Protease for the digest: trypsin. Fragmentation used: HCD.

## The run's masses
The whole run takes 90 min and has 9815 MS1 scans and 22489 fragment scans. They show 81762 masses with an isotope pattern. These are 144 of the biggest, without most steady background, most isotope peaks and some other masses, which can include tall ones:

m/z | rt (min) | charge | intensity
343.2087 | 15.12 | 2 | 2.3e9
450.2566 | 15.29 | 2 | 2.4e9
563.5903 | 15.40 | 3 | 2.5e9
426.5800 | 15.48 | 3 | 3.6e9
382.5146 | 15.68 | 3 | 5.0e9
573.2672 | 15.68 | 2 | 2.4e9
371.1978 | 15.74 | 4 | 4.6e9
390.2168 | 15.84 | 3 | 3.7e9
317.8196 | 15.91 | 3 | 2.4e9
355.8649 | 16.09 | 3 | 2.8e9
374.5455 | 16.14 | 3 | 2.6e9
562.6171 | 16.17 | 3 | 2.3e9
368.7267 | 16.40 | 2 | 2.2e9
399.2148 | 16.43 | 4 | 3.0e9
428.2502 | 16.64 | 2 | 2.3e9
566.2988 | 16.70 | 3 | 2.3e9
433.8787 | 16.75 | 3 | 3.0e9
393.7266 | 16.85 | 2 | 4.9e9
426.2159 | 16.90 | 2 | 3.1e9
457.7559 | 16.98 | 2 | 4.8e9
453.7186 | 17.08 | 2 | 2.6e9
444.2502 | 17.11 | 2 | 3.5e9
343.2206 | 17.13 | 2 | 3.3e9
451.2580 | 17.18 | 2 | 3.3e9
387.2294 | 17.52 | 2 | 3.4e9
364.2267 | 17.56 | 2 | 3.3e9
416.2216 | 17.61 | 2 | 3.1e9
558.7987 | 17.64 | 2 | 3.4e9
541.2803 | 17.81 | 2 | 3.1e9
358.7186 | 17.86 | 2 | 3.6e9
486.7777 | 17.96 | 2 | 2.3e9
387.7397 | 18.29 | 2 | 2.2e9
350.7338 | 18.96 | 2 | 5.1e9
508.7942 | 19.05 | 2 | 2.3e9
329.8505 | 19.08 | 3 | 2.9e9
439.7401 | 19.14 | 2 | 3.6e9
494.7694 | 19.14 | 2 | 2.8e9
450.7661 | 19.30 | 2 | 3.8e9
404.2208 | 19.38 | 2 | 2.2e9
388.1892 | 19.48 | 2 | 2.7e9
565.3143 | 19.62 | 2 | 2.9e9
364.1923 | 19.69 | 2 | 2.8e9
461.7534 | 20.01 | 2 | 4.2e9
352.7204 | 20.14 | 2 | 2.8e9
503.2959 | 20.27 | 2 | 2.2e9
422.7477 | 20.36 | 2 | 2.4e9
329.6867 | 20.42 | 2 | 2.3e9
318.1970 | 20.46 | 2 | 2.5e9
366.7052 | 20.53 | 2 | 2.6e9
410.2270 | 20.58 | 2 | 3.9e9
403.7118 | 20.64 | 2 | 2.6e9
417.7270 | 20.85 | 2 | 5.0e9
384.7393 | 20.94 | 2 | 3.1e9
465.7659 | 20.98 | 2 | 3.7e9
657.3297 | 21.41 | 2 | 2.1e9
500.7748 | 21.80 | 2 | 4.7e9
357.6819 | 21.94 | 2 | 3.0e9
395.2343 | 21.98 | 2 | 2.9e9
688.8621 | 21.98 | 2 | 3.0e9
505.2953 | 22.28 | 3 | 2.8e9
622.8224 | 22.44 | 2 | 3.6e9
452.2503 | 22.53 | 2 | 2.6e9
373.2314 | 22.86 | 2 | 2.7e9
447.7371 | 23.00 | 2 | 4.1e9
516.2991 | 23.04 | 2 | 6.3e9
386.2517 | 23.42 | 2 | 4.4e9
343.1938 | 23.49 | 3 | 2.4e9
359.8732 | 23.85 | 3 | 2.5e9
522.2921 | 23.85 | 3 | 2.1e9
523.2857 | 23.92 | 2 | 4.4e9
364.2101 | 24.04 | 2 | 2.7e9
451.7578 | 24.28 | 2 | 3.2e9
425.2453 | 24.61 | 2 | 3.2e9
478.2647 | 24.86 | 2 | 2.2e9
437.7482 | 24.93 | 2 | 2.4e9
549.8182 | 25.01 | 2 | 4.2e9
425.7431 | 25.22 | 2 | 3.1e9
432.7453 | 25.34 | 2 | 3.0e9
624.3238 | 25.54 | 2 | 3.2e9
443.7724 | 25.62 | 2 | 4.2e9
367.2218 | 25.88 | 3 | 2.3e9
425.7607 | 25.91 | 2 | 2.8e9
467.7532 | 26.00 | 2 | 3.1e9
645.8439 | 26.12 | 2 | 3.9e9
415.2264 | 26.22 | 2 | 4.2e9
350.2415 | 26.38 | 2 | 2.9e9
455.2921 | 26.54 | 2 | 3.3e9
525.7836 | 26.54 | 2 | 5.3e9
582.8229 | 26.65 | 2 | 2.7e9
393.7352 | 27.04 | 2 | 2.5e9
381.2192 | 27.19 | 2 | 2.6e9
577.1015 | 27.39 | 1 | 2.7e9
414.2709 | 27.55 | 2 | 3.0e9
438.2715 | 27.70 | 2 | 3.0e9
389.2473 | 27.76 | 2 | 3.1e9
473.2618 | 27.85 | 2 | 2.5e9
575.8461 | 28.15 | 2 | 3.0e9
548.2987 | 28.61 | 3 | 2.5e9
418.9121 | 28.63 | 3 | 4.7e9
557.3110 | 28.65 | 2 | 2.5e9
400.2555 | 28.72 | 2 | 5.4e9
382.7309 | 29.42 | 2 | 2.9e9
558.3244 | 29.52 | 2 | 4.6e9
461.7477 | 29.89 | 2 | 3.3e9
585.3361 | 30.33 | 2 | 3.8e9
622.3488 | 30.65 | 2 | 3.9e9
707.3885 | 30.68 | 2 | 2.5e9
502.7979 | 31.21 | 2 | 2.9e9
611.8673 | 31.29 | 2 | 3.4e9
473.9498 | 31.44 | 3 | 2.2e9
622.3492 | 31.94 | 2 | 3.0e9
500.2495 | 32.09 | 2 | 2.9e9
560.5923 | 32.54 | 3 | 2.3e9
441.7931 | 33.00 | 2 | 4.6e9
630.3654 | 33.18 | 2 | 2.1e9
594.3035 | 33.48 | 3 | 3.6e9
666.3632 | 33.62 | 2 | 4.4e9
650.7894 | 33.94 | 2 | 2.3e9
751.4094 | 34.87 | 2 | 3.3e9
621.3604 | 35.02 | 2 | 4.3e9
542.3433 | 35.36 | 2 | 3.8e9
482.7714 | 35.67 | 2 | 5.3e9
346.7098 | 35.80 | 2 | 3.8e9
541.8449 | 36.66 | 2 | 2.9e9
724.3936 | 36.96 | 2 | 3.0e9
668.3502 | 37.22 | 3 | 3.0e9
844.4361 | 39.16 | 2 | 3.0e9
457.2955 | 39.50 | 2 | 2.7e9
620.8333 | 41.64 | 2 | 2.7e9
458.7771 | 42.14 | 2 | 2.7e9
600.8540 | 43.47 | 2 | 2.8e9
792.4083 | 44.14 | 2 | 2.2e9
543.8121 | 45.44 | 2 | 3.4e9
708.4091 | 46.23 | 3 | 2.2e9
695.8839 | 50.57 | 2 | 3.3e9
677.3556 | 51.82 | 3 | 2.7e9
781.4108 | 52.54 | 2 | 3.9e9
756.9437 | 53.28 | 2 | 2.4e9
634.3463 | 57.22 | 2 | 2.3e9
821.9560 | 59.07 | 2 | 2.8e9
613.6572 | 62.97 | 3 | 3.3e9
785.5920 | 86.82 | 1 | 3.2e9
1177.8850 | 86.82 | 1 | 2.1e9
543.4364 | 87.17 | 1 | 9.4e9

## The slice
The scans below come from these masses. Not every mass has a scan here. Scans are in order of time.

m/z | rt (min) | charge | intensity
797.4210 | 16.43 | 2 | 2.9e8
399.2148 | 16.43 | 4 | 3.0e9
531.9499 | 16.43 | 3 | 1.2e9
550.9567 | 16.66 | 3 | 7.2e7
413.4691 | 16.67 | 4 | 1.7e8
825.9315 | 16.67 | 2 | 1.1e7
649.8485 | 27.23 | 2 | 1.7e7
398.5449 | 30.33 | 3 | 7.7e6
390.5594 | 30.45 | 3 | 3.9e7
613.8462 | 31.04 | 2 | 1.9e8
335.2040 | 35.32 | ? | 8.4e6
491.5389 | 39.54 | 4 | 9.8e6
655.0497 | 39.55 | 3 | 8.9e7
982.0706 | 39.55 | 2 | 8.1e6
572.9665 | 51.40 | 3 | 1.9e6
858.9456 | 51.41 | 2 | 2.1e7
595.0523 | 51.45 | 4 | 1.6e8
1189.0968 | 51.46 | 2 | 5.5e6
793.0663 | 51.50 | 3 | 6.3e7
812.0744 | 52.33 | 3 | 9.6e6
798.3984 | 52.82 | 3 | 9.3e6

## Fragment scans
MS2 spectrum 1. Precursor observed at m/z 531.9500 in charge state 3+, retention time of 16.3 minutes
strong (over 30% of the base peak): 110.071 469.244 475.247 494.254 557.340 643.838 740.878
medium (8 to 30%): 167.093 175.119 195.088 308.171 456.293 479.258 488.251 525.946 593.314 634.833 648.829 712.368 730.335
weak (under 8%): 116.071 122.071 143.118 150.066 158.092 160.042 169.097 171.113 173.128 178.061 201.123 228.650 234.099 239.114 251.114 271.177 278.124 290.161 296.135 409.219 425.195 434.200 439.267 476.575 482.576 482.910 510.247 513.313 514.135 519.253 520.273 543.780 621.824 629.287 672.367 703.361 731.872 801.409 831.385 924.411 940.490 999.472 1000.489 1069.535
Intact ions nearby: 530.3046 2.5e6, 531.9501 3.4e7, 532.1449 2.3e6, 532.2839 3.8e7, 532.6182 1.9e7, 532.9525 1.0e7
Assignment: IGHTVEREDTPAIR (confidence 99%)
Marked peaks: {"110.071": "immonium H", "143.118": "a(2)", "158.092": "y(1)-NH3", "167.093": "int GH-CO", "169.097": "int PA", "171.113": "b(2)", "173.128": "int TV-CO", "175.119": "y(1)", "195.088": "int GH", "201.123": "int TV", "228.650": "y(4) 2+", "239.114": "int HT", "271.177": "y(2)-NH3", "278.124": "int GHT-H2O", "290.161": "b(3)-H2O", "296.135": "int GHT", "308.171": "b(3)", "409.219": "b(4)", "439.267": "y(4)-NH3", "456.293": "y(4)", "475.247": "y(12) 3+", "479.258": "y(8) 2+", "494.254": "y(13) 3+", "510.247": "b(9)-H2O 2+", "519.253": "b(9) 2+", "525.946": "p-H2O 3+", "543.780": "y(9) 2+", "557.340": "y(5)", "593.314": "y(10) 2+", "634.833": "y(11)-H2O 2+", "643.838": "y(11) 2+", "672.367": "y(6)", "703.361": "y(12)-H2O 2+", "712.368": "y(12) 2+", "731.872": "y(13)-H2O 2+", "740.878": "y(13) 2+", "801.409": "y(7)", "940.490": "y(8)-NH3", "1069.535": "y(9)-NH3"}

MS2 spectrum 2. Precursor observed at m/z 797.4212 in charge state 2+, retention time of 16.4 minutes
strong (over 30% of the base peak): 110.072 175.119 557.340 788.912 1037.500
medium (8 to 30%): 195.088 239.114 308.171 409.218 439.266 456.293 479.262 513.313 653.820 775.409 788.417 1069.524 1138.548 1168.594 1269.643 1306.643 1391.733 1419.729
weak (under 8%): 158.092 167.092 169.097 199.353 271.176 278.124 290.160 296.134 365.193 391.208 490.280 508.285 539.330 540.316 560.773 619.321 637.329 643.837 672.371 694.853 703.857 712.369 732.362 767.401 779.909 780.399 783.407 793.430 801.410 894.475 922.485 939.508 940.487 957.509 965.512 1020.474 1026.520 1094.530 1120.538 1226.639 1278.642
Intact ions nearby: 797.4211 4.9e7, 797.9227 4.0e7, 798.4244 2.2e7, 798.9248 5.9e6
The same neutral mass as scan 1, in a different charge state and at about the same time. Recurring here: scan 1's y(1), y(4), y(5), y(6), y(7), y(8) 2+, y(11) 2+ and y(12) 2+.
Assignment: IGHTVEREDTPAIR (confidence 99%)
Marked peaks: {"110.072": "immonium H", "158.092": "y(1)-NH3", "167.092": "int GH-CO", "169.097": "int PA", "175.119": "y(1)", "195.088": "int GH", "239.114": "int HT", "271.176": "y(2)-NH3", "278.124": "int GHT-H2O", "290.160": "b(3)-H2O", "296.134": "int GHT", "308.171": "b(3)", "391.208": "b(4)-H2O", "409.218": "b(4)", "439.266": "y(4)-NH3", "456.293": "y(4)", "479.262": "y(8) 2+", "490.280": "b(5)-H2O", "508.285": "b(5)", "539.330": "y(5)-H2O", "540.316": "y(5)-NH3", "557.340": "y(5)", "560.773": "b(10)-H2O 2+", "619.321": "b(6)-H2O", "637.329": "b(6)", "643.837": "y(11) 2+", "653.820": "b(12) 2+", "672.371": "y(6)", "703.857": "y(12)-NH3 2+", "712.369": "y(12) 2+", "732.362": "y(13)-NH3 2+", "783.407": "y(7)-H2O", "788.417": "p-H2O 2+", "788.912": "p-NH3 2+", "793.430": "b(7)", "801.410": "y(7)", "939.508": "y(8)-H2O", "940.487": "y(8)-NH3", "957.509": "y(8)", "1020.474": "b(9)-NH3", "1037.500": "b(9)", "1069.524": "y(9)-NH3", "1120.538": "b(10)-H2O", "1138.548": "b(10)", "1168.594": "y(10)-NH3", "1269.643": "y(11)-NH3", "1278.642": "a(12)", "1306.643": "b(12)", "1391.733": "a(13)", "1419.729": "b(13)"}

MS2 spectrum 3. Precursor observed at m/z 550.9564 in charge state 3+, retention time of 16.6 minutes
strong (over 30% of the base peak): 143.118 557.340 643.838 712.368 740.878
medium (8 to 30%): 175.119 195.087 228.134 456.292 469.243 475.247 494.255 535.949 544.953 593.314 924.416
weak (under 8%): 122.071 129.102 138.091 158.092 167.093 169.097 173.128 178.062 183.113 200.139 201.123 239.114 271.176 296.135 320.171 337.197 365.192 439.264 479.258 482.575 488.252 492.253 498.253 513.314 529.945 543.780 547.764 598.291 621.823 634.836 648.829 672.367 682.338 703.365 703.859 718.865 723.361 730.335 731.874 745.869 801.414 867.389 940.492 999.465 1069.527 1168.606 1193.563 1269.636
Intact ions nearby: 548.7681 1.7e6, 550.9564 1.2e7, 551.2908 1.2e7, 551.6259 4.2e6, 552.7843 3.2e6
Compared with scan 1, the neutral mass is about 57.02 Da heavier. Recurring here: scan 1's y(8) 2+, y(9) 2+, y(10) 2+, y(11) 2+, y(12) 2+, y(12) 3+, y(13) 2+ and y(13) 3+. Moved by the same mass, divided by the ion's charge: that scan's b(2) to 228.134, b(3) to 365.192, b(9) 2+ to 547.764.
Assignment: [Carbamidomethyl]-IGHTVEREDTPAIR (confidence 85%); or none of these (confidence 15%)
Marked peaks: {"143.118": "a(1)", "158.092": "y(1)-NH3", "167.093": "int GH-CO", "169.097": "int PA", "173.128": "int TV-CO", "175.119": "y(1)", "183.113": "int TV-H2O", "195.087": "int GH", "200.139": "a(2)", "201.123": "int TV", "228.134": "b(2)", "239.114": "int HT", "271.176": "y(2)-NH3", "296.135": "int GHT", "337.197": "a(3)", "365.192": "b(3)", "439.264": "y(4)-NH3", "456.292": "y(4)", "475.247": "y(12) 3+", "479.258": "y(8) 2+", "494.255": "y(13) 3+", "543.780": "y(9) 2+", "544.953": "p-H2O 3+", "547.764": "b(9) 2+", "557.340": "y(5)", "593.314": "y(10) 2+", "598.291": "b(10) 2+", "634.836": "y(11)-H2O 2+", "643.838": "y(11) 2+", "672.367": "y(6)", "682.338": "b(12) 2+", "703.365": "y(12)-H2O 2+", "703.859": "y(12)-NH3 2+", "712.368": "y(12) 2+", "731.874": "y(13)-H2O 2+", "740.878": "y(13) 2+", "801.414": "y(7)", "940.492": "y(8)-NH3", "1069.527": "y(9)-NH3", "1269.636": "y(11)-NH3"}

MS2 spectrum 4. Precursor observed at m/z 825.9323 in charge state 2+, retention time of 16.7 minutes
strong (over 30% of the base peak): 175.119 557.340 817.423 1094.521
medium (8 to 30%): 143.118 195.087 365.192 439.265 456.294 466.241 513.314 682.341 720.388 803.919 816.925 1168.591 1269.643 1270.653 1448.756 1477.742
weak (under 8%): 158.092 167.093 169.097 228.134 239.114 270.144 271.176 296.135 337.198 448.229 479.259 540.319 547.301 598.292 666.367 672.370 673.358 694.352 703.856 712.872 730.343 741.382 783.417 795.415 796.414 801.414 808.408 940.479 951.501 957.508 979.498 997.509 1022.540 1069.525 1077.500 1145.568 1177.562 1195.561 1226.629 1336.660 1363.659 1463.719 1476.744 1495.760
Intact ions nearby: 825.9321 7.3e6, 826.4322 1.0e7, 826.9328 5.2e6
Same neutral mass as scan 3, in a different charge state and at about the same time. Shared peaks include that scan's b(10) 2+, b(12) 2+, y(1), y(4), y(5), y(6), y(7) and y(8) 2+.
Assignment: [Carbamidomethyl]-IGHTVEREDTPAIR (confidence 70%); or none of these (confidence 30%)
Marked peaks: {"143.118": "a(1)", "158.092": "y(1)-NH3", "167.093": "int GH-CO", "169.097": "int PA", "175.119": "y(1)", "195.087": "int GH", "228.134": "b(2)", "239.114": "int HT", "270.144": "int TPA", "271.176": "y(2)-NH3", "296.135": "int GHT", "337.198": "a(3)", "365.192": "b(3)", "439.265": "y(4)-NH3", "448.229": "b(4)-H2O", "456.294": "y(4)", "466.241": "b(4)", "479.259": "y(8) 2+", "540.319": "y(5)-NH3", "547.301": "b(5)-H2O", "557.340": "y(5)", "598.292": "b(10) 2+", "672.370": "y(6)", "682.341": "b(12) 2+", "694.352": "b(6)", "703.856": "y(12)-NH3 2+", "801.414": "y(7)", "816.925": "p-H2O 2+", "817.423": "p-NH3 2+", "940.479": "y(8)-NH3", "951.501": "a(8)", "957.508": "y(8)", "979.498": "b(8)", "1069.525": "y(9)-NH3", "1077.500": "b(9)-NH3", "1094.521": "b(9)", "1168.591": "y(10)-NH3", "1177.562": "b(10)-H2O", "1195.561": "b(10)", "1269.643": "y(11)-NH3", "1270.653": "y(11)-NH3 isotope", "1363.659": "b(12)", "1448.756": "a(13)", "1463.719": "y(13)-NH3", "1476.744": "b(13)", "1477.742": "b(13) isotope"}

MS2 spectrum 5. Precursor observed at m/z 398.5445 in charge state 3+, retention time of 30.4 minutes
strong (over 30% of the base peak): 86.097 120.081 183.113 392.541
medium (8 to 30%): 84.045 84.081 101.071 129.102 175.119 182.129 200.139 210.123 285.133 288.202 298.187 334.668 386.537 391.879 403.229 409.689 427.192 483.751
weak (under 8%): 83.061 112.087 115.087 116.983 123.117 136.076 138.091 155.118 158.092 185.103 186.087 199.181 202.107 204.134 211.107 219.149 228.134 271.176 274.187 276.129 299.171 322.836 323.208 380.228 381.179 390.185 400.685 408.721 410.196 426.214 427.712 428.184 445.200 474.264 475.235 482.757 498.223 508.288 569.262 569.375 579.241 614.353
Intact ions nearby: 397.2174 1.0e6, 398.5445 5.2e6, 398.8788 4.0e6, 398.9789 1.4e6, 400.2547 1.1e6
Assignment: QVIGQVAADLR with an aluminium ion in place of three protons (+23.958 Da) (unlocalised) (confidence 90%)
Marked peaks: {"84.045": "immonium Q-NH3", "86.097": "immonium L/I", "101.071": "a(1)", "112.087": "immonium R-NH3", "158.092": "y(1)-NH3", "175.119": "y(1)", "186.087": "int GQ", "200.139": "a(2)", "210.123": "b(2)-H2O", "211.107": "b(2)-NH3", "228.134": "b(2)", "271.176": "y(2)-NH3", "276.129": "y(5)-H2O 2+", "285.133": "y(5) 2+", "288.202": "y(2)", "299.171": "int IGQ", "322.836": "y(9) 3+", "323.208": "b(3)-H2O", "334.668": "y(6) 2+", "380.228": "b(4)-H2O", "390.185": "y(7)-NH3 2+", "392.541": "p-H2O 3+", "475.235": "y(9)-NH3 2+", "483.751": "y(9) 2+", "498.223": "y(4)", "508.288": "b(5)-H2O", "569.262": "y(5)"}

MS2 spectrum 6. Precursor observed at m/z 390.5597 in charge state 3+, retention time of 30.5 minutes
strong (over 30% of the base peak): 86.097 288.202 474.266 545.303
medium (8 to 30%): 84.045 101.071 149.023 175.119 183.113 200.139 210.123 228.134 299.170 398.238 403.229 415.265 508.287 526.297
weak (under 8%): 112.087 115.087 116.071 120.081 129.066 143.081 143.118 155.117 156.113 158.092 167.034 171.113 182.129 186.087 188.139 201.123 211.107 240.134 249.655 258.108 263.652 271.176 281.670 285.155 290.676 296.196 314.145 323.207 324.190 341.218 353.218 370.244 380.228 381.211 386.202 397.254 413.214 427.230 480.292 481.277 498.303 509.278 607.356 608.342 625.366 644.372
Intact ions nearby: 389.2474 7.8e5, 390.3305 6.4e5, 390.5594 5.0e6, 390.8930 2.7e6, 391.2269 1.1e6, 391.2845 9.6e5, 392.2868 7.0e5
Relative to scan 5, this peptide measures about 23.95 Da lighter. Shared peaks include scan 5's b(2), y(1) and y(2). Shifted by that mass: scan 5's y(4) to 474.266, y(5) to 545.303.
Assignment: QVIGQVAADLR (confidence 99%)
Marked peaks: {"84.045": "immonium Q-NH3", "86.097": "immonium L/I", "101.071": "a(1)", "112.087": "immonium R-NH3", "115.087": "int AA-CO", "143.081": "int AA", "143.118": "int IG-CO", "158.092": "y(1)-NH3", "171.113": "int IG", "175.119": "y(1)", "186.087": "int GQ", "200.139": "a(2)", "210.123": "b(2)-H2O", "211.107": "b(2)-NH3", "228.134": "b(2)", "258.108": "int AAD", "271.176": "y(2)-NH3", "285.155": "int GQV", "288.202": "y(2)", "299.170": "int IGQ", "323.207": "b(3)-H2O", "324.190": "b(3)-NH3", "341.218": "b(3)", "370.244": "a(4)", "380.228": "b(4)-H2O", "381.211": "b(4)-NH3", "386.202": "y(3)-NH3", "398.238": "b(4)", "403.229": "y(3)", "474.266": "y(4)", "498.303": "a(5)", "508.287": "b(5)-H2O", "526.297": "b(5)", "545.303": "y(5)", "607.356": "b(6)-H2O", "608.342": "b(6)-NH3", "625.366": "b(6)", "644.372": "y(6)"}

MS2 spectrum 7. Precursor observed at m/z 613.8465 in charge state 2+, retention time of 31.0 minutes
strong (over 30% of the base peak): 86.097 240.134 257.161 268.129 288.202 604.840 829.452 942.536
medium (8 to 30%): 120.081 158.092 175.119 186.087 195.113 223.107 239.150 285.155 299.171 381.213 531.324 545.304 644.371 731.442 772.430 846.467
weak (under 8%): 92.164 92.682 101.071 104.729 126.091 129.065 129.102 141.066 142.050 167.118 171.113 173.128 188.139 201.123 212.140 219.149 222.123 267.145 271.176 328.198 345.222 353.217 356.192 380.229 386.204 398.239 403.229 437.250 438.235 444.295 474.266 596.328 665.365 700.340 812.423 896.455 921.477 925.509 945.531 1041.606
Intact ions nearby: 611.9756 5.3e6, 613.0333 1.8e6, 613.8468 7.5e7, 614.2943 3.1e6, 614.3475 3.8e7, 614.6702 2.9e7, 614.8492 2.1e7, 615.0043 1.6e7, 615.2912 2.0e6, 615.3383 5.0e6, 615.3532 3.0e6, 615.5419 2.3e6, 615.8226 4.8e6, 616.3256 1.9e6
Assignment: unassigned

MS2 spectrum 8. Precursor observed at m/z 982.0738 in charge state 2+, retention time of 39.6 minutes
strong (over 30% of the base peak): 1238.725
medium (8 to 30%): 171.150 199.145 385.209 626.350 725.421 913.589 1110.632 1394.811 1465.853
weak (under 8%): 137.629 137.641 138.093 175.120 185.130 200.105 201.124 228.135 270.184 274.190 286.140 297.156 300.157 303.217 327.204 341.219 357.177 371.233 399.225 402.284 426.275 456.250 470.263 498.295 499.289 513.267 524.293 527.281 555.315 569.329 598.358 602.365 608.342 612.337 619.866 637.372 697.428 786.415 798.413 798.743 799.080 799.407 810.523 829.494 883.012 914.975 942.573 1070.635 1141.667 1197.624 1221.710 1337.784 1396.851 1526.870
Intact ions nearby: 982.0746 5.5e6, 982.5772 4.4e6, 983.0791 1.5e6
Assignment: VVADIAGVPAQINIAEVRK (confidence 99%)
Marked peaks: {"171.150": "a(2)", "185.130": "int IA", "199.145": "b(2)", "200.105": "int AQ", "228.135": "int IN", "270.184": "b(3)", "286.140": "int VAD", "297.156": "int PAQ", "300.157": "int ADI", "303.217": "y(2)", "341.219": "int INI", "357.177": "int DIAG", "385.209": "b(4)", "399.225": "int VADI", "402.284": "y(3)", "498.295": "b(5)", "569.329": "b(6)", "598.358": "a(7)", "602.365": "y(5)", "608.342": "b(7)-H2O", "619.866": "y(11) 2+", "626.350": "b(7)", "637.372": "int PAQINI", "697.428": "y(6)-H2O", "725.421": "b(8)", "829.494": "y(7)", "883.012": "y(17) 2+", "942.573": "y(8)", "1070.635": "y(9)", "1141.667": "y(10)", "1221.710": "y(11)-NH3", "1238.725": "y(11)", "1337.784": "y(12)", "1394.811": "y(13)", "1465.853": "y(14)"}

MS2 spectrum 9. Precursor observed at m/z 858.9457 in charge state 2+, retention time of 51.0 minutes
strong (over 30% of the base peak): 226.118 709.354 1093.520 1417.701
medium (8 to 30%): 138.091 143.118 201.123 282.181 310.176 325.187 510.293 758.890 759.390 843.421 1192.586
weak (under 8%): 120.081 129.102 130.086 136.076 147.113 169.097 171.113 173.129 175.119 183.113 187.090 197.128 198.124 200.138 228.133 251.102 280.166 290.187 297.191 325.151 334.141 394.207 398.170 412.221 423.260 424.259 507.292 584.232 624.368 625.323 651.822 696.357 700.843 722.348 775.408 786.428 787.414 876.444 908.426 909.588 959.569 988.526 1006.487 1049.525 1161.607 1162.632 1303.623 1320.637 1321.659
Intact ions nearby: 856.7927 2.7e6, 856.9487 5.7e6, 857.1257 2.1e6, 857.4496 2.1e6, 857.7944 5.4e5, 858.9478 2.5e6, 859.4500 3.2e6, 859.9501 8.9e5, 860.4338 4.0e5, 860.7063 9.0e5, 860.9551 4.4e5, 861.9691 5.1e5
Assignment: LSVPQVSYFADSLYK (confidence 99%)
Marked peaks: {"120.081": "immonium F", "129.102": "y(1)-H2O", "130.086": "y(1)-NH3", "136.076": "immonium Y", "147.113": "y(1)", "173.129": "a(2)", "183.113": "b(2)-H2O", "197.128": "int VP", "198.124": "int PQ-CO", "200.138": "int QV-CO", "201.123": "b(2)", "226.118": "int PQ", "228.133": "int QV", "251.102": "int SY", "282.181": "b(3)-H2O", "310.176": "y(2)", "325.187": "int VPQ", "334.141": "int FAD", "398.170": "int SYF", "412.221": "int SVPQ", "423.260": "y(3)", "507.292": "b(5)-H2O", "510.293": "y(4)", "624.368": "b(6)", "625.323": "y(5)", "651.822": "y(11)-H2O 2+", "696.357": "y(6)", "700.843": "y(12)-NH3 2+", "709.354": "y(12) 2+", "722.348": "int PQVSYF", "758.890": "y(13) 2+", "759.390": "y(13) 2+ isotope", "843.421": "y(7)", "1006.487": "y(8)", "1093.520": "y(9)", "1192.586": "y(10)", "1303.623": "y(11)-NH3", "1320.637": "y(11)", "1417.701": "y(12)"}

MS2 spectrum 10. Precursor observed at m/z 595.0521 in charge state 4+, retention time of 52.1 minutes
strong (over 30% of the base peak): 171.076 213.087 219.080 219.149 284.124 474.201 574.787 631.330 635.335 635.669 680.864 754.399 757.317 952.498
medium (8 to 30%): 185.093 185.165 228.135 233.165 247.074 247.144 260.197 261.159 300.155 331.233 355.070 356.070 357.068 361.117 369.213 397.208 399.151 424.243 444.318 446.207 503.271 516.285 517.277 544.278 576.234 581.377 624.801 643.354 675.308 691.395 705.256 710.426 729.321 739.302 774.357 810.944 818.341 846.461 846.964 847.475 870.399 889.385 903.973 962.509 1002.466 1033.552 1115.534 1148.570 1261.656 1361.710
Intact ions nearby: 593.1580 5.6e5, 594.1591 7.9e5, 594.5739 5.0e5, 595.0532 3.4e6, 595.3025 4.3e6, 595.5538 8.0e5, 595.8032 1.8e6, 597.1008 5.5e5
Assignment: DMGGLPDALFVIDADHEHIAIK (confidence 99%)
Marked peaks: {"185.093": "int PD-CO", "213.087": "int PD", "219.080": "a(2)", "219.149": "int FV-CO", "228.135": "int GGL", "233.165": "int LF-CO", "247.074": "b(2)", "247.144": "int FV", "260.197": "y(2)", "261.159": "int LF", "284.124": "int PDA", "300.155": "int DAL", "331.233": "y(3)", "361.117": "b(4)", "397.208": "int LPDA", "424.243": "y(7) 2+", "444.318": "y(4)", "446.207": "a(5)", "474.201": "b(5)", "503.271": "y(13) 3+", "517.277": "y(9) 2+", "544.278": "int PDALF", "574.787": "y(10) 2+", "581.377": "y(5)", "631.330": "y(11) 2+", "635.335": "y(17) 3+", "635.669": "y(17) 3+ isotope", "680.864": "y(12) 2+", "710.426": "y(6)", "729.321": "a(8)", "739.302": "b(8)-H2O", "754.399": "y(13) 2+", "757.317": "b(8)", "810.944": "y(14) 2+", "846.461": "y(15) 2+", "846.964": "y(15) 2+ isotope", "847.475": "y(7)", "870.399": "b(9)", "903.973": "y(16) 2+", "952.498": "y(17) 2+", "962.509": "y(8)", "1033.552": "y(9)", "1148.570": "y(10)", "1261.656": "y(11)"}

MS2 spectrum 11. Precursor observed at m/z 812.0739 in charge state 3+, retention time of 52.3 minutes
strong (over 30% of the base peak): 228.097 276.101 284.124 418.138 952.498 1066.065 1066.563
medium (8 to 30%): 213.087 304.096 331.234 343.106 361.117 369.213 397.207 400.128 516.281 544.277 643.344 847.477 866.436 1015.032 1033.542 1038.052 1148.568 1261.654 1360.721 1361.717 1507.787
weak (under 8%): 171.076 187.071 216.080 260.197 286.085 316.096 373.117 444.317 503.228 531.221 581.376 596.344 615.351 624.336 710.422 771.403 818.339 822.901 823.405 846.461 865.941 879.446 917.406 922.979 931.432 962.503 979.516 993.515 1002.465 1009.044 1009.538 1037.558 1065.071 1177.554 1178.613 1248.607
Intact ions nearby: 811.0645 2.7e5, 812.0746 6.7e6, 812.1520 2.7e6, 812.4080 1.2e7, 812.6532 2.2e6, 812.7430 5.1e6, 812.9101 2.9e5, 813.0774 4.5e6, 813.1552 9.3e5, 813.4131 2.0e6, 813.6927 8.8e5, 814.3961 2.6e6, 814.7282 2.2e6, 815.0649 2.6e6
Assignment: DM[Carbamidomethyl]GGLPDALFVIDADHEHIAIK (confidence 25%); or D[Carbamidomethyl]MGGLPDALFVIDADHEHIAIK (confidence 25%); or [Carbamidomethyl]-DMGGLPDALFVIDADHEHIAIK (confidence 25%); or none of these (confidence 25%)
Marked peaks (best match): {"187.071": "int DA", "213.087": "int PD", "260.197": "y(2)", "276.101": "a(2)", "284.124": "int PDA", "286.085": "b(2)-H2O", "304.096": "b(2)", "331.234": "y(3)", "343.106": "b(3)-H2O", "361.117": "b(3)", "397.207": "int LPDA", "400.128": "b(4)-H2O", "418.138": "b(4)", "444.317": "y(4)", "503.228": "a(5)", "531.221": "b(5)", "544.277": "int PDALF", "581.376": "y(5)", "643.344": "int PDALFV", "710.422": "y(6)", "846.461": "y(15) 2+", "847.477": "y(7)", "952.498": "y(17) 2+", "962.503": "y(8)", "1009.044": "y(18) 2+", "1009.538": "y(18) 2+ isotope", "1033.542": "y(9)", "1037.558": "y(19) 2+", "1038.052": "y(19) 2+ isotope", "1066.065": "y(20) 2+", "1066.563": "y(20) 2+ isotope", "1148.568": "y(10)", "1261.654": "y(11)", "1360.721": "y(12)", "1361.717": "y(12) isotope", "1507.787": "y(13)"}

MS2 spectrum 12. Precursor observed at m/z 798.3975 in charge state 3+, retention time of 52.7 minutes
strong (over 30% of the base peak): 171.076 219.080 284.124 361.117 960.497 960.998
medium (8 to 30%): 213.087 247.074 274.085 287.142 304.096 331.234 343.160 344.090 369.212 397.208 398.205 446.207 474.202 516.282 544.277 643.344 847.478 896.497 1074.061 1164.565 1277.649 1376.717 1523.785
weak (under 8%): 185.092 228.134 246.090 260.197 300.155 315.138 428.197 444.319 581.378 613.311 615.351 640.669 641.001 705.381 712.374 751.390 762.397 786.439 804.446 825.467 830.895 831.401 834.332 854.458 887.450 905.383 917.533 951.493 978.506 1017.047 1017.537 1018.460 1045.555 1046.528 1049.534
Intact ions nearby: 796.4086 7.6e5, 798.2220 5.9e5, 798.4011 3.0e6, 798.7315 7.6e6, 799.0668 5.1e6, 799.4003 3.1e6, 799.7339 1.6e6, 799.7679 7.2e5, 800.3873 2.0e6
Assignment: DMGGLPDALFVIDADH[Oxidation]EHIAIK (confidence 25%); or none of these (confidence 75%)
Marked peaks: {"185.092": "int PD-CO", "213.087": "int PD", "219.080": "a(2)", "228.134": "int GGL", "246.090": "int MGG", "247.074": "b(2)", "260.197": "y(2)", "284.124": "int PDA", "300.155": "int DAL", "304.096": "b(3)", "331.234": "y(3)", "361.117": "b(4)", "397.208": "int LPDA", "444.319": "y(4)", "446.207": "a(5)", "474.202": "b(5)", "544.277": "int PDALF", "581.378": "y(5)", "643.344": "int PDALFV", "762.397": "y(13) 2+", "854.458": "y(15) 2+", "951.493": "y(17)-H2O 2+", "960.497": "y(17) 2+", "960.998": "y(17) 2+ isotope", "978.506": "y(8)", "1017.047": "y(18) 2+", "1045.555": "y(19) 2+", "1049.534": "y(9)", "1074.061": "y(20) 2+", "1164.565": "y(10)", "1277.649": "y(11)", "1376.717": "y(12)", "1523.785": "y(13)"}

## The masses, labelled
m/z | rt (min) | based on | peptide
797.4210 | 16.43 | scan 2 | IGHTVEREDTPAIR
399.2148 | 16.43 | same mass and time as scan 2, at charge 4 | IGHTVEREDTPAIR
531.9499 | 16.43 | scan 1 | IGHTVEREDTPAIR
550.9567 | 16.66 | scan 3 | [Carbamidomethyl]-IGHTVEREDTPAIR
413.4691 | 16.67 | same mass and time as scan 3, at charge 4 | [Carbamidomethyl]-IGHTVEREDTPAIR
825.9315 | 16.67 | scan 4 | [Carbamidomethyl]-IGHTVEREDTPAIR (uncertain)
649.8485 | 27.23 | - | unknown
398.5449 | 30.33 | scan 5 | QVIGQVAADLR and an aluminium ion in place of three protons (+23.958 Da), position not fixed by the fragments
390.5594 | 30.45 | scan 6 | QVIGQVAADLR
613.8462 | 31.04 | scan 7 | unknown
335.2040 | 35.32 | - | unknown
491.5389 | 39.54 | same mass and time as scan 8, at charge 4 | VVADIAGVPAQINIAEVRK
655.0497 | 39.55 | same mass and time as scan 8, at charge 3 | VVADIAGVPAQINIAEVRK
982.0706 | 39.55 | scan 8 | VVADIAGVPAQINIAEVRK
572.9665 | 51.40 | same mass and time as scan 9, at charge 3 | LSVPQVSYFADSLYK
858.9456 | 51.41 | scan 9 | LSVPQVSYFADSLYK
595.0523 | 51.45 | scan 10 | DMGGLPDALFVIDADHEHIAIK
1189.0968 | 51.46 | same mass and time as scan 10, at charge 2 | DMGGLPDALFVIDADHEHIAIK
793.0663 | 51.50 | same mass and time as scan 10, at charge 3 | DMGGLPDALFVIDADHEHIAIK
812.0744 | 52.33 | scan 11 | DM[Carbamidomethyl]GGLPDALFVIDADHEHIAIK (only a guess)
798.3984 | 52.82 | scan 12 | DMGGLPDALFVIDADH[Oxidation]EHIAIK (only a guess)